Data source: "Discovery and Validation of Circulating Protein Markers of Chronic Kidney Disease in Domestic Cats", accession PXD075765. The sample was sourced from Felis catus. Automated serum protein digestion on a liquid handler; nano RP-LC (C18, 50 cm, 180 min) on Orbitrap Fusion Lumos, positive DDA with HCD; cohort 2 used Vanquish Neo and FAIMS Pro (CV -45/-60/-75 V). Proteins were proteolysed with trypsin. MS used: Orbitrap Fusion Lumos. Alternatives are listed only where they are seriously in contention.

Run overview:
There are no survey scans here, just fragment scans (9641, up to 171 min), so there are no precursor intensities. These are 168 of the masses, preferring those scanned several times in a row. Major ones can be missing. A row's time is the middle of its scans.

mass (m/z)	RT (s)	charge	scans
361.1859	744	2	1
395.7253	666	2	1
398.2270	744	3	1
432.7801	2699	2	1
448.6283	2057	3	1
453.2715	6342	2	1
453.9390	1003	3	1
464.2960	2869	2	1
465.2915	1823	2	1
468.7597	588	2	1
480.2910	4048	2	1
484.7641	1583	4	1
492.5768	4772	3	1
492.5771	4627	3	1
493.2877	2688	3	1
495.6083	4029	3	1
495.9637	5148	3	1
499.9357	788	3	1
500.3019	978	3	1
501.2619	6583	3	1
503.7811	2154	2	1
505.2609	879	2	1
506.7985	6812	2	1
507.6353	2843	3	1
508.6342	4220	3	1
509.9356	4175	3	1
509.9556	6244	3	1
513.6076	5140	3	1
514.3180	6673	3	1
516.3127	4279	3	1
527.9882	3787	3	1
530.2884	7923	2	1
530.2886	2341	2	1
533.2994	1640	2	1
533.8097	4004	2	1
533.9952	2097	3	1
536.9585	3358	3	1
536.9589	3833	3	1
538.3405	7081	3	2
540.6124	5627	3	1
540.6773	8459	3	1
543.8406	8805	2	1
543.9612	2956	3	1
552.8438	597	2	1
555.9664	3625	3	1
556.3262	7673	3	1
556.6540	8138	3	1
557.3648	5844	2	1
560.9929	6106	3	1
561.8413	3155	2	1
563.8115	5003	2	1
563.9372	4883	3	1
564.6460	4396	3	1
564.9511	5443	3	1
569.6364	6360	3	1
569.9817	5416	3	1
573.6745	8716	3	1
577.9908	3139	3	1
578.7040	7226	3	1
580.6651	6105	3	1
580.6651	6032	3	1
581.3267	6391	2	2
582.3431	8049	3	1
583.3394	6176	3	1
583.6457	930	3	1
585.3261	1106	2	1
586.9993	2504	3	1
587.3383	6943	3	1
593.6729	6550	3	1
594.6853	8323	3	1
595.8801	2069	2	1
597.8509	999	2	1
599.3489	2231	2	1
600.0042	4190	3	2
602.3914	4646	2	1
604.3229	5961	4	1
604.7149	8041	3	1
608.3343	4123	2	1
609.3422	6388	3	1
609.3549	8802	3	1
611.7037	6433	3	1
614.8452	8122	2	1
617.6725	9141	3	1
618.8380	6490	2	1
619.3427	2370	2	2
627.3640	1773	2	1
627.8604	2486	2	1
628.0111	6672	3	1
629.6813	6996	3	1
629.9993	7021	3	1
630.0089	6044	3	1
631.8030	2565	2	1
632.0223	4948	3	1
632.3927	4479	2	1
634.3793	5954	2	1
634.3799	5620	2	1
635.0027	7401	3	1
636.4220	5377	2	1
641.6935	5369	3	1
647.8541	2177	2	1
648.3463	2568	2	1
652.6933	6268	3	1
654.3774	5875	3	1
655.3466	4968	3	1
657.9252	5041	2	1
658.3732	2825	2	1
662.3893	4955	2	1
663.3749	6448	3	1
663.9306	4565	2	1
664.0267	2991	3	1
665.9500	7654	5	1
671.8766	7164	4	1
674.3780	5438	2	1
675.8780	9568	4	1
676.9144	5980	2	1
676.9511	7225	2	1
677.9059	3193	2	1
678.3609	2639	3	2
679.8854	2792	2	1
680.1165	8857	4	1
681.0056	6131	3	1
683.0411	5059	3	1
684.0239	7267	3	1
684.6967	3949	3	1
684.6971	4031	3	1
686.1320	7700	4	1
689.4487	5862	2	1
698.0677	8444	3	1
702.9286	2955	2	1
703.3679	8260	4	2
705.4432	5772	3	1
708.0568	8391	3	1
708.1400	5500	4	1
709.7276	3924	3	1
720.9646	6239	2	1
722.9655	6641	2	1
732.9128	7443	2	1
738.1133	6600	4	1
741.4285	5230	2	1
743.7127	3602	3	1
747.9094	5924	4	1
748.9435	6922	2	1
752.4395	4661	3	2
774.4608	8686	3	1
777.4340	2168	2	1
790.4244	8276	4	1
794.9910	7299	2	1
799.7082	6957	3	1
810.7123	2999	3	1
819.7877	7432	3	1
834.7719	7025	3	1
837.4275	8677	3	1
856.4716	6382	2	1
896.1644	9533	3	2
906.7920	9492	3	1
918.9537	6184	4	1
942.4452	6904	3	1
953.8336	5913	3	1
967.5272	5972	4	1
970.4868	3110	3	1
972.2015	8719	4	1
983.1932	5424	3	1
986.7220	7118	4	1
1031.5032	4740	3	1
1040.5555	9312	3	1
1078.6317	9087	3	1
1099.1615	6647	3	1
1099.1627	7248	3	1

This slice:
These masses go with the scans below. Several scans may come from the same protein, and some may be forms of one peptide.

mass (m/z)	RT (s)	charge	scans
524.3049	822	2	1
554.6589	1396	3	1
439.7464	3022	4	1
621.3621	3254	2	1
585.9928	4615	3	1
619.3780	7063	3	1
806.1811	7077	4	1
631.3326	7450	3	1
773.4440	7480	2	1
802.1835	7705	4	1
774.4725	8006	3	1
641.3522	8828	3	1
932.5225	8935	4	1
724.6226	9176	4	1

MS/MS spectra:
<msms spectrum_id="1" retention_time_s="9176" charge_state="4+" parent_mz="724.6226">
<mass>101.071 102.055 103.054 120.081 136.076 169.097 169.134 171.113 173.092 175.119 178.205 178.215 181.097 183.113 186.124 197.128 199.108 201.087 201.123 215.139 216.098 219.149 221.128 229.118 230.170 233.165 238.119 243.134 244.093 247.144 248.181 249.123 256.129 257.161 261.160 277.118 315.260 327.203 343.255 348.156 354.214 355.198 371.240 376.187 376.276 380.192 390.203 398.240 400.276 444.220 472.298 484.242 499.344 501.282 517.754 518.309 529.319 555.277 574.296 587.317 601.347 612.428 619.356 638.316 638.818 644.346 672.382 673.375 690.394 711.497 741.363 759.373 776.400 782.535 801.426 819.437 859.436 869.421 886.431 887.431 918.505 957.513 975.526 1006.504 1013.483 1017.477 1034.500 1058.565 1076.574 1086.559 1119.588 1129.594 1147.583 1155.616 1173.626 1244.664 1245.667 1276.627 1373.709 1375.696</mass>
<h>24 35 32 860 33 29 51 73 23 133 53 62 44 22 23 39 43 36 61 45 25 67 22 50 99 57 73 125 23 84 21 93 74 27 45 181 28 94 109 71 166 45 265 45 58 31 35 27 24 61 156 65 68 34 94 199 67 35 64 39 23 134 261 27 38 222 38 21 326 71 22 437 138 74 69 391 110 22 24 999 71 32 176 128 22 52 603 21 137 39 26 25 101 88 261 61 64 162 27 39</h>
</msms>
Identified fragments: y1 (175.119), y3 (371.240), y3(2+) (186.124), y4 (518.309), y5 (619.356), y6 (690.394), y7 (819.437), y8 (918.505), y9 (975.526), y10 (1076.574), y11 (1173.626), y11(2+) (587.317), y12 (1244.664), y13 (1373.709), b1 (343.255), b2 (472.298), b3 (529.319), b4 (644.346), b5 (759.373), b6 (887.431), b7 (1034.500), b8 (1147.583), b9 (1276.627), b10 (1375.696), y2-NH3 (257.161), y3-NH3 (354.214), y4-NH3 (501.282), y5-H2O (601.347), y6-H2O (672.382), y7-H2O (801.426), y9-H2O (957.513), y10-H2O (1058.565), y11-H2O (1155.616), b5-H2O (741.363), b6-H2O (869.421), b7-NH3 (1017.477), a1 (315.260), a6 (859.436), a7 (1006.504), a8 (1119.588), int. AP (169.097), int. PV-CO (169.134), int. PT-CO (171.113), int. AT (173.092), int. PT-H2O (181.097), int. PV (197.128), int. PT (199.108), int. EA (201.087), int. EV-CO (201.123), int. LE-CO (215.139), int. DQ-CO (216.098), int. VF-CO (219.149), int. TF-CO (221.128), int. EV (229.118), int. FL-CO (233.165), int. PTG-H2O (238.119), int. LE (243.134), int. DQ (244.093), int. VF (247.144), int. TF (249.123), int. PTG (256.129), int. FL (261.160), int. FE (277.118), int. FEA (348.156), int. PTGV (355.198), int. EVF (376.187), int. FLE (390.203), int. PTGVE (484.242), int. PTGVEA (555.277), imm. Q (101.071), imm. E (102.055), imm. F (120.081), whole tag (230.170), y12 isotope (1245.667)
Likeliest peptide: [+229.1629]-LEGDDQFLEVFEAPTGVEATFPVR (99%)
Source protein: Ig-like domain-containing protein (A1BG, A0ABI8APP3)

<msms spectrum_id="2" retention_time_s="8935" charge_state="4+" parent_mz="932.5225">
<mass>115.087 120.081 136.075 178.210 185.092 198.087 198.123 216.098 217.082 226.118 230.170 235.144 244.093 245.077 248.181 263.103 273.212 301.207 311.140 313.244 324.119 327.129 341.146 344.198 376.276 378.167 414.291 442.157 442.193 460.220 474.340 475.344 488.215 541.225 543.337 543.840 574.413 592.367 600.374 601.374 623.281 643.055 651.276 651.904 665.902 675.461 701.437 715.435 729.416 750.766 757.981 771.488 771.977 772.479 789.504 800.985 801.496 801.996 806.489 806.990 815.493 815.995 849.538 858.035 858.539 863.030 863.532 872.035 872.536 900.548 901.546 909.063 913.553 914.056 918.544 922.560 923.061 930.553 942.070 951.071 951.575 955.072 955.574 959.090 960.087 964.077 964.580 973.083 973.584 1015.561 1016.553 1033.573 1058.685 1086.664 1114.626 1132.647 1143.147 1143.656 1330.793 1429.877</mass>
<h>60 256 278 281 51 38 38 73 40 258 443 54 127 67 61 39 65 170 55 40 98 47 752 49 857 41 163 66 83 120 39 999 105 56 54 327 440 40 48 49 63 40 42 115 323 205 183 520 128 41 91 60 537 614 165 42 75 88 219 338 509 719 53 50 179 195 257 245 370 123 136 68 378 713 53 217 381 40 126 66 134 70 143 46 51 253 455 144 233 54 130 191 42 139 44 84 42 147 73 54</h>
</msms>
Identified fragments: y1 (376.276), y2 (475.344), y3 (574.413), y4 (675.461), y5 (789.504), y6 (918.544), y7 (1033.573), y8 (1132.647), b1 (301.207), b2 (414.291), b3 (600.374), b4 (729.416), b5 (1086.664), b5(2+) (543.840), b6(2+) (592.367), b7 (1330.793), b7(2+) (665.902), b8(2+) (715.435), b9(2+) (771.977), b10(2+) (815.493), b11(2+) (872.035), b12(2+) (922.560), b13(2+) (973.083), b16(2+) (1143.147), y5-H2O (771.488), y5-NH3 (772.479), y7-H2O (1015.561), y7-NH3 (1016.553), y8-H2O (1114.626), b10-H2O(2+) (806.489), b11-H2O(2+) (863.030), b12-H2O(2+) (913.553), b13-H2O(2+) (964.077), a1 (273.212), int. NT-H2O (198.087), int. PQ-CO (198.123), int. NT (216.098), int. DE-CO (217.082), int. PQ (226.118), int. QD (244.093), int. DE (245.077), int. DF (263.103), int. FY (311.140), int. PQD (341.146), int. PFV (344.198), int. YVD (378.167), int. TPQD (442.193), int. PQDF (488.215), int. PQDFY (651.276), imm. F (120.081), imm. Y (136.075), whole tag (230.170), b10-H2O(2+) isotope (806.990), b10(2+) isotope (815.995), b11-H2O(2+) isotope (863.532), b11(2+) isotope (872.536), b12-H2O(2+) isotope (914.056), b12(2+) isotope (923.061), b13-H2O(2+) isotope (964.580), b13(2+) isotope (973.584)
Likeliest peptide: [+229.1629]-ALWEK[+229.1629]PFVLSLTTPQDFYVDENTVVK[+229.1629] (99%)
Source protein: Serpin domain-containing protein (SERPINA4, A0ABI7Y395)

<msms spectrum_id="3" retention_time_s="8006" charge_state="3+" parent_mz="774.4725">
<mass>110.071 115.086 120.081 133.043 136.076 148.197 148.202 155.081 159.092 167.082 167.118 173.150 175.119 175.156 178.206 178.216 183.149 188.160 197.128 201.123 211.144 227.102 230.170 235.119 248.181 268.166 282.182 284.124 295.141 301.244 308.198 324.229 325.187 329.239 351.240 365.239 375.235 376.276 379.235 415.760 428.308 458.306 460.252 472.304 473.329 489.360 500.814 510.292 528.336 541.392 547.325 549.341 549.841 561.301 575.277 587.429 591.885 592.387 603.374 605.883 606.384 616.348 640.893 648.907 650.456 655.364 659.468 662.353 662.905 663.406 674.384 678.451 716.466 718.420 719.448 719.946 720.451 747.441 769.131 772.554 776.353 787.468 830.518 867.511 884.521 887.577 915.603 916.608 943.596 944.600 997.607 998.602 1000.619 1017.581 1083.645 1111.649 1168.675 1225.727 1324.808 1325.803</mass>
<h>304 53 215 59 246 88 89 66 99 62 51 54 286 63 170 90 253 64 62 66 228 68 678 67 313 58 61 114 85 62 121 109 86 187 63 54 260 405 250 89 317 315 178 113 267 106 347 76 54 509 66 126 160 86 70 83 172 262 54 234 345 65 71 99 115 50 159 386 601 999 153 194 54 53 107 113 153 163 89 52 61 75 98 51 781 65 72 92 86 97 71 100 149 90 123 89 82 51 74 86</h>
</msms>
Identified fragments: y1 (175.119), y3 (375.235), y5 (561.301), y6 (674.384), y7 (787.468), y8 (884.521), y9 (997.607), y10 (1111.649), b1 (587.429), b2 (716.466), b4 (830.518), b4(2+) (415.760), b5 (943.596), b5(2+) (472.304), b6 (1000.619), b6(2+) (500.814), b7(2+) (549.341), b8(2+) (605.883), b9 (1324.808), b9(2+) (662.905), b10(2+) (719.448), y10-H2O(2+) (547.325), a5 (915.603), int. LGP (268.166), int. IPL (324.229), int. PLN (325.187), int. PLLAD (510.292), whole tag (230.170), b7(2+) isotope (549.841), b8(2+) isotope (606.384), b10(2+) isotope (719.946), b10(2+) 2nd isotope (720.451), b5 isotope (944.600), b9 isotope (1325.803)
Likeliest peptide: [+229.1629]-K[+229.1629]EGGLGPLNIPLLADVTR (99%)
Source protein: Peroxiredoxin-2 (PRDX2, A0ABI8ARQ5)

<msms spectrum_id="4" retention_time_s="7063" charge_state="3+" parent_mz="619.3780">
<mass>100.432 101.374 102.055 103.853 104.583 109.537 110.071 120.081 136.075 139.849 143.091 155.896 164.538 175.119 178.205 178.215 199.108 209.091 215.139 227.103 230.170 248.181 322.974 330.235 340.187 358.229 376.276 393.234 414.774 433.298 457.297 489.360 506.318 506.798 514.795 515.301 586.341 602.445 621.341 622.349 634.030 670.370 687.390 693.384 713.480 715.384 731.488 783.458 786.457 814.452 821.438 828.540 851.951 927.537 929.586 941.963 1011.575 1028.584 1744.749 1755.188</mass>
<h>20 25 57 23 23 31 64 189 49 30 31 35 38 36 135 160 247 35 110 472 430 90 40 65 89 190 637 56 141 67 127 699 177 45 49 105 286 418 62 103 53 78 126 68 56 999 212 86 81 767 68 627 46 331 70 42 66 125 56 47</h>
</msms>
Identified fragments: y1 (376.276), y2 (489.360), y3 (602.445), y4 (731.488), y5 (828.540), y5(2+) (414.774), y6 (929.586), b1 (358.229), b2 (457.297), b3 (586.341), b4 (715.384), b5 (814.452), b6 (927.537), b7 (1028.584), y4-H2O (713.480), a1 (330.235), a4 (687.390), a5 (786.457), int. TP (199.108), int. PE-H2O (209.091), int. LT (215.139), int. PE (227.103), int. PEI (340.187), imm. E (102.055), whole tag (230.170)
Likeliest peptide: [+229.1629]-QVEEVLTPEILK[+229.1629] (99%)
Source protein: Serpin domain-containing protein (SERPINA4, A0ABI7Y395)

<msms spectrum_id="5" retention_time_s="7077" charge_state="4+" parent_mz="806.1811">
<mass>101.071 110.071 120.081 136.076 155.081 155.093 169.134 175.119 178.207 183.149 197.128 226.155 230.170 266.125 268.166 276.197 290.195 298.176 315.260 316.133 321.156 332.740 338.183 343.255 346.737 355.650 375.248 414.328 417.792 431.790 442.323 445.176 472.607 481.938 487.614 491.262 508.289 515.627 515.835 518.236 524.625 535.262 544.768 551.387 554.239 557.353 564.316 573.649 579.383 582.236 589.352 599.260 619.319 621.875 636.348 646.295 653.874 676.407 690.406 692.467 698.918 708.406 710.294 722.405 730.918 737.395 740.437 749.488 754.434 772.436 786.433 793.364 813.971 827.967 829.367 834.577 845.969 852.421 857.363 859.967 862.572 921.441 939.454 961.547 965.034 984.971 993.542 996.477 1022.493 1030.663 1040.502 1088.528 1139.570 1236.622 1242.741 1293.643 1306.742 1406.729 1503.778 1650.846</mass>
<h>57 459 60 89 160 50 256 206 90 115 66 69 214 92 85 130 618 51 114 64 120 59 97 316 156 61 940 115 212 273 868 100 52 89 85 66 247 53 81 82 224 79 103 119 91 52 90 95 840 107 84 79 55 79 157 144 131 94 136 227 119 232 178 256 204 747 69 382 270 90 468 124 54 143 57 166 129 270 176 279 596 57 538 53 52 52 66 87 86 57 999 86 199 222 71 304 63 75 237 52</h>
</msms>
Identified fragments: y1 (175.119), y2 (338.183), y4 (508.289), y5 (636.348), y6 (737.395), y7 (852.421), y8 (939.454), y9 (1040.502), y10 (1139.570), y11 (1236.622), y12 (1293.643), y13 (1406.729), y14 (1503.778), y15 (1650.846), b1 (343.255), b2 (442.323), b3 (579.383), b3(2+) (290.195), b4 (692.467), b4(2+) (346.737), b5 (749.488), b5(2+) (375.248), b6 (862.572), b6(2+) (431.790), b8 (1030.663), b8(2+) (515.835), b9(2+) (589.352), b10 (1306.742), b10(2+) (653.874), b11(2+) (722.405), b11(3+) (481.938), b12(2+) (786.433), b12(3+) (524.625), b13(2+) (859.967), b13(3+) (573.649), b15(2+) (965.034), b16(2+) (993.542), y2-NH3 (321.156), y4-NH3 (491.262), y5-NH3 (619.319), y8-H2O (921.441), y9-H2O (1022.493), b10-CH4SO (1242.741), a1 (315.260), a2 (414.328), a3 (551.387), a6 (834.577), int. GP (155.081), int. PV-CO (169.134), int. PV (197.128), int. HQ (266.125), int. GLP (268.166), int. PVT (298.176), int. PAM[+15.9949] (316.133), int. PAM[+15.9949]E (445.176), int. PAM[+15.9949]EH (582.236), int. PAM[+15.9949]EHQ (710.294), imm. Q (101.071), imm. H (110.071), imm. F (120.081), imm. Y (136.076), whole tag (230.170)
Likeliest peptide: [+229.1629]-LVHLGLPAM[+15.9949]EHQFPLGPVTSDTQGLYR (99%)
Source protein: Ig-like domain-containing protein (A1BG, A0ABI8APP3)

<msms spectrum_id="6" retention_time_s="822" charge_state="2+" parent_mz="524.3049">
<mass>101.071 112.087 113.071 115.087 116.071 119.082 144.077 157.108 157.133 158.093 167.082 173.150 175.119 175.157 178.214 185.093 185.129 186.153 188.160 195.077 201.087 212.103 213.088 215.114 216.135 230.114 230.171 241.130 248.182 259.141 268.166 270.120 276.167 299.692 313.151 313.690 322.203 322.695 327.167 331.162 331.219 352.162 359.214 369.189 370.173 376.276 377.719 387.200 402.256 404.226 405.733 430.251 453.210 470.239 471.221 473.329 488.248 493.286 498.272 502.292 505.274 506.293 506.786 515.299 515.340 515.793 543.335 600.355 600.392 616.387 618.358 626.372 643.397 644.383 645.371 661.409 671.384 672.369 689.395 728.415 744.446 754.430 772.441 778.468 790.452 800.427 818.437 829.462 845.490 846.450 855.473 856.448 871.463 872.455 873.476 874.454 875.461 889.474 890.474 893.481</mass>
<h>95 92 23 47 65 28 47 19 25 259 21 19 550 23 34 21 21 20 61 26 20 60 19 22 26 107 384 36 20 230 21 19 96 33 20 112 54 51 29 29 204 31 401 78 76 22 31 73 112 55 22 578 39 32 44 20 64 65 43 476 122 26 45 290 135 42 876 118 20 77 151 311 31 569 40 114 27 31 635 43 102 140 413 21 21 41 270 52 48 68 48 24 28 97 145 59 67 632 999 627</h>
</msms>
Identified fragments: y1 (175.119), y2 (276.167), y3 (404.226), y4 (505.274), y5 (618.358), y6 (689.395), b1 (359.214), b2 (430.251), b3 (543.335), b4 (644.383), b5 (772.441), y1-H2O (157.108), y1-NH3 (158.093), y2-NH3 (259.141), y3-NH3 (387.200), y4-NH3 (488.248), y6-H2O (671.384), y6-NH3 (672.369), b4-H2O (626.372), b5-H2O (754.430), b6-H2O (855.473), a1 (331.219), a2 (402.256), a3 (515.340), a4 (616.387), a5 (744.446), parent-H2O(2+) (515.299), parent-NH3(2+) (515.793), int. AL-CO (157.133), int. AL (185.129), int. TQ-H2O (212.103), int. TQ (230.114), int. TQT-H2O (313.151), int. TQT (331.162), imm. Q (101.071), imm. R-NH3 (112.087), whole tag (230.171)
Likeliest peptide: [+229.1629]-EALTQTR (99%)
Source protein: Ig-like domain-containing protein (A1BG, A0ABI8APP3)

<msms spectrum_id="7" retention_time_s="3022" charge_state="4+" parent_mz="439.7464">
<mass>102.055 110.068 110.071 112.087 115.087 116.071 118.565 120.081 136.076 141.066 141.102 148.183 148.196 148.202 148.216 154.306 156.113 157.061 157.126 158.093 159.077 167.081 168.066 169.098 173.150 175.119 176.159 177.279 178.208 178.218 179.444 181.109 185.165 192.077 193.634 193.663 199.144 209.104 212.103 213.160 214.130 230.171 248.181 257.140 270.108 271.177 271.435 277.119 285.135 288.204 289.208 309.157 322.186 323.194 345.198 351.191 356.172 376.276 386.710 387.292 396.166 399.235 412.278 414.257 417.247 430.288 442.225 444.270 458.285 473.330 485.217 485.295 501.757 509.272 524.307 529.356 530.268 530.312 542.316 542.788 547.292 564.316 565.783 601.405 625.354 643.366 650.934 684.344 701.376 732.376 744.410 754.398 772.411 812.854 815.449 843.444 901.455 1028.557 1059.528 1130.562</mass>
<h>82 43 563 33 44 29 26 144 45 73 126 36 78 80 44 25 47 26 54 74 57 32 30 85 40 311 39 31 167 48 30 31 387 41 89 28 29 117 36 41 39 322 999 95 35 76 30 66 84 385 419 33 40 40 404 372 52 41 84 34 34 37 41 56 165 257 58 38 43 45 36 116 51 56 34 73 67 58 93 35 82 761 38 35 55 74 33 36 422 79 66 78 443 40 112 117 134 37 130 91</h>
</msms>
Identified fragments: y1 (175.119), y2 (288.204), y3 (417.247), y4 (564.316), y5 (701.376), y5(2+) (351.191), y6 (772.411), y6(2+) (386.710), y7 (901.455), y8(2+) (501.757), y9 (1059.528), y9(2+) (530.268), y10 (1130.562), y10(2+) (565.783), b3 (529.356), y1-NH3 (158.093), y2-NH3 (271.177), y3-H2O (399.235), y4-NH3 (547.292), y5-NH3 (684.344), y6-H2O (754.398), y7-H2O(2+) (442.225), int. GT-H2O (141.066), int. PA-CO (141.102), int. GT (159.077), int. PA (169.098), int. AH-CO (181.109), int. AH (209.104), int. HF-CO (257.140), int. FE (277.119), int. HF (285.135), int. AHF (356.172), int. EAHF (485.217), imm. E (102.055), imm. H (110.071), imm. R-NH3 (112.087), imm. F (120.081), whole tag (230.171)
Likeliest peptide: [+229.1629]-VLSPAGTEAHFELR (99%)
Source protein: Ig-like domain-containing protein (A1BG, A0ABI8APP3)

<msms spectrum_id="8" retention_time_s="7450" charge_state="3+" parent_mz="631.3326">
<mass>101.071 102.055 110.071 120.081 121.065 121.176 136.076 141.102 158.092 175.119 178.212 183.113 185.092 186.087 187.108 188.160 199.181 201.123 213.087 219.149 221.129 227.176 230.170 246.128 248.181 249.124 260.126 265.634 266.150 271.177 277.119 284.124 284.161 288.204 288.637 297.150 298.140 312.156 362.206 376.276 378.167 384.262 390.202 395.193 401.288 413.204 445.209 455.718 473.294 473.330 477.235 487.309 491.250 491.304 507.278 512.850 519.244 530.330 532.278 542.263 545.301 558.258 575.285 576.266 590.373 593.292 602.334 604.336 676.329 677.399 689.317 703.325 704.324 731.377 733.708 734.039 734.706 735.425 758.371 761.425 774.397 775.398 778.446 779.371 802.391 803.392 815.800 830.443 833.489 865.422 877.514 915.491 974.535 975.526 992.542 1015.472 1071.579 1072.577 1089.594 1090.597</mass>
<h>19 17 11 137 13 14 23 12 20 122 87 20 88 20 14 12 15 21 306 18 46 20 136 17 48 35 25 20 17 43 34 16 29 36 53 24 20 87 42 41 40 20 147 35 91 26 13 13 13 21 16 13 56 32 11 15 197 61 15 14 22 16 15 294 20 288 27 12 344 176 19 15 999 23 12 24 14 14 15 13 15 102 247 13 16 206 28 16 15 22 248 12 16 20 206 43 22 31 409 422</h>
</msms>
Identified fragments: y1 (175.119), y2 (288.204), y3 (401.288), y4 (530.330), y5 (677.399), y6 (778.446), y7 (877.514), y8 (992.542), y9 (1089.594), y9(2+) (545.301), b1 (390.202), b2 (519.244), b3 (576.266), b4 (704.324), b5 (803.392), b7 (1015.472), y1-NH3 (158.092), y2-NH3 (271.177), y3-NH3 (384.262), y6-NH3 (761.425), y8-H2O (974.535), y9-H2O (1071.579), y9-NH3 (1072.577), b3-H2O (558.258), a1 (362.206), a2 (491.250), a4 (676.329), a5 (775.398), int. VT-H2O (183.113), int. PD-CO (185.092), int. GQ (186.087), int. LL-CO (199.181), int. VT (201.123), int. PD (213.087), int. TF-CO (221.129), int. LL (227.176), int. TF (249.124), int. FE (277.119), int. VPD (312.156), int. TFE (378.167), int. PDVT (413.204), int. VTFE (477.235), int. PDVTFE (689.317), imm. Q (101.071), imm. E (102.055), imm. F (120.081), whole tag (230.170), y9 isotope (1090.597)
Likeliest peptide: [+229.1629]-C[+57.0215]EGQVPDVTFELLR (99%)
Source protein: Ig-like domain-containing protein (A1BG, A0ABI8APP3)

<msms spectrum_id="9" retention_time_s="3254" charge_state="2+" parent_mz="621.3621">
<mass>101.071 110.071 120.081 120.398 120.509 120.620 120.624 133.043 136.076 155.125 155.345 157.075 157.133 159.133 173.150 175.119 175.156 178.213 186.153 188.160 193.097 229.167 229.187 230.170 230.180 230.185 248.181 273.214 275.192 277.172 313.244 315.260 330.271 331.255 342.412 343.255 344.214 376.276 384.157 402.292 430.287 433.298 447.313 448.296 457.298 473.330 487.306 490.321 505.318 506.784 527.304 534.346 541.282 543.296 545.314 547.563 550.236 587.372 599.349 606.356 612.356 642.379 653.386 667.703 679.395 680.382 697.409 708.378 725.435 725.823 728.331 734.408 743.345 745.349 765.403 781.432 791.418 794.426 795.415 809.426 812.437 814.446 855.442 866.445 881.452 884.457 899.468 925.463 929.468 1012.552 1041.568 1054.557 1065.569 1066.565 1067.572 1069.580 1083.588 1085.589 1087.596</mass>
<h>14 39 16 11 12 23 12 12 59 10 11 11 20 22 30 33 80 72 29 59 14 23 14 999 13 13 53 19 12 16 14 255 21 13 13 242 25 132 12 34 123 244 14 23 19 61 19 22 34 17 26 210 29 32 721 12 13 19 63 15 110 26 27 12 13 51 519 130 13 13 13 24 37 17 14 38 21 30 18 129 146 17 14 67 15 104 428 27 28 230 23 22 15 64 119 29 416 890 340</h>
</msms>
Identified fragments: y1 (376.276), y2 (433.298), y3 (534.346), y4 (697.409), y5 (812.437), y6 (899.468), b1 (343.255), b2 (430.287), b3 (545.314), b4 (708.378), b5 (809.426), b6 (866.445), y4-H2O (679.395), y4-NH3 (680.382), y5-H2O (794.426), y5-NH3 (795.415), y6-H2O (881.452), b3-H2O (527.304), b5-H2O (791.418), a1 (315.260), a2 (402.292), a5 (781.432), parent-H2O(2+) (612.356), imm. Y (136.076), whole tag (230.170)
Likeliest peptide: [+229.1629]-LSDYTGK[+229.1629] (99%)
Source protein: Peroxiredoxin-2 (PRDX2, A0ABI8ARQ5)

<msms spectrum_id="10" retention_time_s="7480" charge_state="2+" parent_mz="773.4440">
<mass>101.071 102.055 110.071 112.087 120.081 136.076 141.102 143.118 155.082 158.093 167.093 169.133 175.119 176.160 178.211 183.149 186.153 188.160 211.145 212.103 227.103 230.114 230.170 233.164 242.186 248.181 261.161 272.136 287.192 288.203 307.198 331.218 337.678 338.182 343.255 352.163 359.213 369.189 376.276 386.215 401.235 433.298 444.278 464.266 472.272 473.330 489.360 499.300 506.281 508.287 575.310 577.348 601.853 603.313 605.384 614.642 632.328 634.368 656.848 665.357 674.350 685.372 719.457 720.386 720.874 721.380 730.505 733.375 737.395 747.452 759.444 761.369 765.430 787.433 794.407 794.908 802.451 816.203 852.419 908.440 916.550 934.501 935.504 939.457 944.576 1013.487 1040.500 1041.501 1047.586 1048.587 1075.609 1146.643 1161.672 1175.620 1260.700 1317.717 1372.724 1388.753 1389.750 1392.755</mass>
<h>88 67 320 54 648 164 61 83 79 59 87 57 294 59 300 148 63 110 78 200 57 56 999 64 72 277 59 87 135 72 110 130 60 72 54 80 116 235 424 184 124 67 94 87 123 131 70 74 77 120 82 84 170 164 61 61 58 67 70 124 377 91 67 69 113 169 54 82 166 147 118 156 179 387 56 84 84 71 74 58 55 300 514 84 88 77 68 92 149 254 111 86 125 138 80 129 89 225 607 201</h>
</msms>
Identified fragments: y1 (175.119), y3 (386.215), y4 (499.300), b1 (287.192), b2 (401.235), b3 (472.272), b4 (603.313), b5 (674.350), b6 (787.433), b7 (934.501), b8 (1047.586), y1-NH3 (158.093), y2-NH3 (272.136), y3-NH3 (369.189), a3 (444.278), a6 (759.444), imm. R-NH3 (112.087), imm. F (120.081), whole tag (230.170)
Likeliest peptide: [+229.1629]-GNAMALFILPNR (99%)
Source protein: Serpin domain-containing protein (SERPINA4, A0ABI7Y395)

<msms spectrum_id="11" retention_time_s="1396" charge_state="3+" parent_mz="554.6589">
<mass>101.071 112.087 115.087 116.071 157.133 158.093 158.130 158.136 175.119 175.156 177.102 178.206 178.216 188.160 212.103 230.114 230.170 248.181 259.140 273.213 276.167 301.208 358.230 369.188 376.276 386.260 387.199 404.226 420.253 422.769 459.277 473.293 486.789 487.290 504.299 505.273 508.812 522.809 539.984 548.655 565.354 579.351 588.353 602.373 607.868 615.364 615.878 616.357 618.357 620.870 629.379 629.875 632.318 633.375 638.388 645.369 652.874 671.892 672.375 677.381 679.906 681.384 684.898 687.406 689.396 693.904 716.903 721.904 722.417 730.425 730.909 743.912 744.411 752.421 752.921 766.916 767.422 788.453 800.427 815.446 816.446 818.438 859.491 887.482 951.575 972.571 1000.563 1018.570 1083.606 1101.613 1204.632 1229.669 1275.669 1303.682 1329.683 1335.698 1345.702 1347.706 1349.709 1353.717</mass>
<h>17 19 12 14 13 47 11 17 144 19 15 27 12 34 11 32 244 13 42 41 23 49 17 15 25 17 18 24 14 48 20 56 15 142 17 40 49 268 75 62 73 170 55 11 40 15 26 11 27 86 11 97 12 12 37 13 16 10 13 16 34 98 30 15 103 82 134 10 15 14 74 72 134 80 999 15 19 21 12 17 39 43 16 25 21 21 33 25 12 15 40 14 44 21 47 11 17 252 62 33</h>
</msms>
Compared with scan 6, this peptide measures about 614.36 Da heavier. Recurring here: that scan's y1, y2, y3, y4, y5 and y6.
Identified fragments: y1 (175.119), y2 (276.167), y3 (404.226), y4 (505.273), y5 (618.357), y6 (689.396), y7 (818.438), y8(2+) (588.353), y9(2+) (652.874), y10(2+) (681.384), b1 (301.208), b2 (358.230), b4(2+) (422.769), b5(2+) (487.290), b6(2+) (522.809), b7(2+) (579.351), b8(2+) (629.875), b9(2+) (693.904), y1-NH3 (158.093), y2-NH3 (259.140), y3-NH3 (387.199), y6-NH3 (672.375), y7-H2O (800.427), b8-H2O(2+) (620.870), b9-H2O(2+) (684.898), a1 (273.213), a3 (459.277), parent-H2O(3+) (548.655), imm. Q (101.071), imm. R-NH3 (112.087), whole tag (230.170)
Likeliest peptide: [+229.1629]-AGEK[+229.1629]EALTQTR (99%)
Source protein: Ig-like domain-containing protein (A1BG, A0ABI8APP3)

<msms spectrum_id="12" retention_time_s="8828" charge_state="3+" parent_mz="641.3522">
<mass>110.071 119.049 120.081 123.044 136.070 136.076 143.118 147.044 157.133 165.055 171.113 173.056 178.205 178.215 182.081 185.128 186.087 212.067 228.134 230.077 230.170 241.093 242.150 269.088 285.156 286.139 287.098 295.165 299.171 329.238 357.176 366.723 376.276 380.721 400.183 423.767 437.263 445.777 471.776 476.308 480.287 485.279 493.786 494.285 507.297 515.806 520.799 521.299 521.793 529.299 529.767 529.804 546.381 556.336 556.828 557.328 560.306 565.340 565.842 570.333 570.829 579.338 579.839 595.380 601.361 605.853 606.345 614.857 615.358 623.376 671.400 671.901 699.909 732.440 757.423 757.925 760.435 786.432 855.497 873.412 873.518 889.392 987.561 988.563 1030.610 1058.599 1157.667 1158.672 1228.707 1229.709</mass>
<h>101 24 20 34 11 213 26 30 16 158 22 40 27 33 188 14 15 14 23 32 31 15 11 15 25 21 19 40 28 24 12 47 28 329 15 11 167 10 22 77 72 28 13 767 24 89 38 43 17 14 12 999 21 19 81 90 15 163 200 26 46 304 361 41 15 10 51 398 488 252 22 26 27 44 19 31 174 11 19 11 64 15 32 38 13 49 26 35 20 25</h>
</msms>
Identified fragments: y1 (182.081), y2 (295.165), b1 (329.238), b2 (476.308), b3 (623.376), b4 (760.435), b4(2+) (380.721), b5 (873.518), b5(2+) (437.263), b6 (987.561), b6(2+) (494.285), b7 (1058.599), b7(2+) (529.804), b8 (1157.667), b8(2+) (579.338), b9 (1228.707), b9(2+) (614.857), b10(2+) (671.400), b11(2+) (699.909), b12(2+) (757.423), b6-H2O(2+) (485.279), b7-H2O(2+) (520.799), b8-H2O(2+) (570.333), b8-NH3(2+) (570.829), b9-H2O(2+) (605.853), b9-NH3(2+) (606.345), a3 (595.380), a4 (732.440), a7 (1030.610), int. AV-CO (143.118), int. AL-CO (157.133), int. AV (171.113), int. GD (173.056), int. AL (185.128), int. NA (186.087), int. LN (228.134), int. GDG (230.077), int. AVA (242.150), int. NAV (285.156), int. LGD (286.139), int. GDGG (287.098), int. LNA (299.171), int. ALGD (357.176), imm. H (110.071), imm. F (120.081), imm. Y (136.076), whole tag (230.170), b7-H2O(2+) isotope (521.299), b8(2+) isotope (579.839), b9(2+) isotope (615.358), b10(2+) isotope (671.901), b12(2+) isotope (757.925), b6 isotope (988.563), b8 isotope (1158.672), b9 isotope (1229.709)
Likeliest peptide: [+229.1629]-VFFHLNAVALGDGGLY (99%)
Source protein: Ig-like domain-containing protein (A1BG, A0ABI8APP3)

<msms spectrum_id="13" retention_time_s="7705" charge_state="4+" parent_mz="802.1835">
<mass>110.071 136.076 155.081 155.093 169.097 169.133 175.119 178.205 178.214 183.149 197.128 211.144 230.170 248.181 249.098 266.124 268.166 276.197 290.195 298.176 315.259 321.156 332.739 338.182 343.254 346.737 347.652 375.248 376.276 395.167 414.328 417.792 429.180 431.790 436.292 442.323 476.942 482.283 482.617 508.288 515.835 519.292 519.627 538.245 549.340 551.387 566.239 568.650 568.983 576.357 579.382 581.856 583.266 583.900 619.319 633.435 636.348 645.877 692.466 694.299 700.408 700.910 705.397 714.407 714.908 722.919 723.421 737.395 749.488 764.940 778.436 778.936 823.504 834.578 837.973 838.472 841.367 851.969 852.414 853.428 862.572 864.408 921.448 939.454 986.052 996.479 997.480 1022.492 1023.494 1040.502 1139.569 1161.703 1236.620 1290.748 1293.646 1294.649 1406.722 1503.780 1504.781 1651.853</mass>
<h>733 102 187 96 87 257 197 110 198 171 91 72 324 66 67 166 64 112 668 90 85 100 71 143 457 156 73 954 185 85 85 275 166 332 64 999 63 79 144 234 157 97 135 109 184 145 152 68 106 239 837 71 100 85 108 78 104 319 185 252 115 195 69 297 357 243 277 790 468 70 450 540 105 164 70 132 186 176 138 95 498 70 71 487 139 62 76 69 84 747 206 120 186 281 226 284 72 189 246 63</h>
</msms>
Compared with scan 5, the neutral mass is about 15.99 Da lighter. Shared peaks include scan 5's y7, y8, y9, y10, y11, y12, y13 and y14. Moved by the same mass, divided by the ion's charge: that scan's b10 to 1290.748, b10(2+) to 645.877, b11(2+) to 714.407, b12(2+) to 778.436, b12(3+) to 519.292.
Identified fragments: y1 (175.119), y2 (338.182), y4 (508.288), y5 (636.348), y6 (737.395), y7 (852.414), y8 (939.454), y9 (1040.502), y10 (1139.569), y11 (1236.620), y12 (1293.646), y13 (1406.722), y14 (1503.780), b1 (343.254), b2 (442.323), b3 (579.382), b3(2+) (290.195), b4 (692.466), b4(2+) (346.737), b5 (749.488), b5(2+) (375.248), b6 (862.572), b6(2+) (431.790), b8(2+) (515.835), b9 (1161.703), b10 (1290.748), b10(2+) (645.877), b11(2+) (714.407), b12(2+) (778.436), b12(3+) (519.292), b13(2+) (851.969), y2-NH3 (321.156), y5-NH3 (619.319), y8-H2O (921.448), y9-H2O (1022.492), b11-H2O(2+) (705.397), a1 (315.259), a2 (414.328), a3 (551.387), a6 (834.578), int. GP (155.081), int. PA (169.097), int. PV-CO (169.133), int. LP-CO (183.149), int. PV (197.128), int. LP (211.144), int. HQ (266.124), int. GLP (268.166), int. PVT (298.176), int. EHQ (395.167), int. PAME (429.180), int. PAMEH (566.239), int. PAMEHQ (694.299), imm. H (110.071), imm. Y (136.076), whole tag (230.170), b12(3+) isotope (519.627), b11(2+) isotope (714.908), b12(2+) isotope (778.936), y9-H2O isotope (1023.494), y12 isotope (1294.649), y14 isotope (1504.781)
Likeliest peptide: [+229.1629]-LVHLGLPAMEHQFPLGPVTSDTQGLYR (99%)
Source protein: Ig-like domain-containing protein (A1BG, A0ABI8APP3)

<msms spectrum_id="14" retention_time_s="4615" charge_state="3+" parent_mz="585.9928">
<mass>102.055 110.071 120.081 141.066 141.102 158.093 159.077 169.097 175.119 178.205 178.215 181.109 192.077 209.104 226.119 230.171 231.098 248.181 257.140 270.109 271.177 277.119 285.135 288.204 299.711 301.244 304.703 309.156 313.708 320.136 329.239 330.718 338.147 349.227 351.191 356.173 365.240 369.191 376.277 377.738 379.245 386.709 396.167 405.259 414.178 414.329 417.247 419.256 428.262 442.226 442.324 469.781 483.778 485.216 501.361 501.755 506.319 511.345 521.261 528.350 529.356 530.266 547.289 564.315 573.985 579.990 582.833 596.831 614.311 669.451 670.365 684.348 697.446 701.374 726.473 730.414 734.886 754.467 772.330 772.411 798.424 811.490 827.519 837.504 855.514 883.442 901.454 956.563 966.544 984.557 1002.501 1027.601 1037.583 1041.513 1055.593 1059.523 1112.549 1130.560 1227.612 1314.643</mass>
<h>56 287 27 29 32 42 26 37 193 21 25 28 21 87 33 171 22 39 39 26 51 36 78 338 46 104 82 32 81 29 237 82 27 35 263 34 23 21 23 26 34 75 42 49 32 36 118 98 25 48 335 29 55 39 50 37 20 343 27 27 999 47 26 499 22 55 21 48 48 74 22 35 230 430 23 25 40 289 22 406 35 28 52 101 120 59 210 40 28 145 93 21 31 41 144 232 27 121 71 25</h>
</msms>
Same neutral mass as scan 7, in a different charge state, but 27 min later. Shared peaks include scan 7's y5(2+), y6, y6(2+), y7, y8(2+), y9, y9(2+) and y10.
Identified fragments: y1 (175.119), y2 (288.204), y3 (417.247), y4 (564.315), y5 (701.374), y5(2+) (351.191), y6 (772.411), y6(2+) (386.709), y7 (901.454), y8 (1002.501), y8(2+) (501.755), y9 (1059.523), y9(2+) (530.266), y10 (1130.560), y11 (1227.612), y11(2+) (614.311), y12 (1314.643), b1 (329.239), b2 (442.324), b3 (529.356), b5 (697.446), b6 (754.467), b7 (855.514), b8 (984.557), b9 (1055.593), b10(2+) (596.831), b11(2+) (670.365), b12(2+) (734.886), y1-NH3 (158.093), y2-NH3 (271.177), y4-NH3 (547.289), y5-NH3 (684.348), y7-H2O (883.442), y7-H2O(2+) (442.226), y9-H2O (1041.513), y9-H2O(2+) (521.261), y10-H2O (1112.549), b3-H2O (511.345), b7-H2O (837.504), b8-H2O (966.544), b9-H2O (1037.583), a1 (301.244), a2 (414.329), a3 (501.361), a5 (669.451), a6 (726.473), a7 (827.519), a8 (956.563), a9 (1027.601), parent-H2O(3+) (579.990), int. GT-H2O (141.066), int. PA-CO (141.102), int. GT (159.077), int. PA (169.097), int. AH-CO (181.109), int. AH (209.104), int. PAG (226.119), int. TE (231.098), int. HF-CO (257.140), int. FE (277.119), int. HF (285.135), int. EAH-H2O (320.136), int. EAH (338.147), int. AHF (356.173), int. HFE-H2O (396.167), int. HFE (414.178), int. EAHF (485.216), imm. E (102.055), imm. H (110.071), imm. F (120.081), whole tag (230.171)
Likeliest peptide: [+229.1629]-VLSPAGTEAHFELR (99%)
Source protein: Ig-like domain-containing protein (A1BG, A0ABI8APP3)

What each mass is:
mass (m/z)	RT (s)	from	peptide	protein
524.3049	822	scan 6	[+229.1629]-EALTQTR	A1BG
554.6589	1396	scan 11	[+229.1629]-AGEK[+229.1629]EALTQTR	A1BG
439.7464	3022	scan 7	[+229.1629]-VLSPAGTEAHFELR	A1BG
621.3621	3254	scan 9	[+229.1629]-LSDYTGK[+229.1629]	PRDX2
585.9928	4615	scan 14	[+229.1629]-VLSPAGTEAHFELR	A1BG
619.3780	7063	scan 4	[+229.1629]-QVEEVLTPEILK[+229.1629]	SERPINA4
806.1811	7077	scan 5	[+229.1629]-LVHLGLPAM[+15.9949]EHQFPLGPVTSDTQGLYR	A1BG
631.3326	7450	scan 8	[+229.1629]-C[+57.0215]EGQVPDVTFELLR	A1BG
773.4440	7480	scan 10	[+229.1629]-GNAMALFILPNR	SERPINA4
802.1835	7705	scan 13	[+229.1629]-LVHLGLPAMEHQFPLGPVTSDTQGLYR	A1BG
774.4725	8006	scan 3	[+229.1629]-K[+229.1629]EGGLGPLNIPLLADVTR	PRDX2
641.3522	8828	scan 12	[+229.1629]-VFFHLNAVALGDGGLY	A1BG
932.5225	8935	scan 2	[+229.1629]-ALWEK[+229.1629]PFVLSLTTPQDFYVDENTVVK[+229.1629]	SERPINA4
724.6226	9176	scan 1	[+229.1629]-LEGDDQFLEVFEAPTGVEATFPVR	A1BG

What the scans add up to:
- Scans 1, 5, 6, 7, 8, 11, 12, 13 and 14: 7 peptides of Ig-like domain-containing protein (A1BG, A0ABI8APP3). These scans cover residues 69-95, 155-178, 266-281, 357-370 and 431-455 of its 503 residues.
- Scans 2, 4 and 10: 3 peptides of Serpin domain-containing protein (SERPINA4, A0ABI7Y395). These scans cover residues 243-268, 298-309 and 314-325 of its 453 residues.
- Scans 3 and 9: 2 peptides of Peroxiredoxin-2 (PRDX2, A0ABI8ARQ5). These scans cover residues 30-36 and 92-109 of its 198 residues.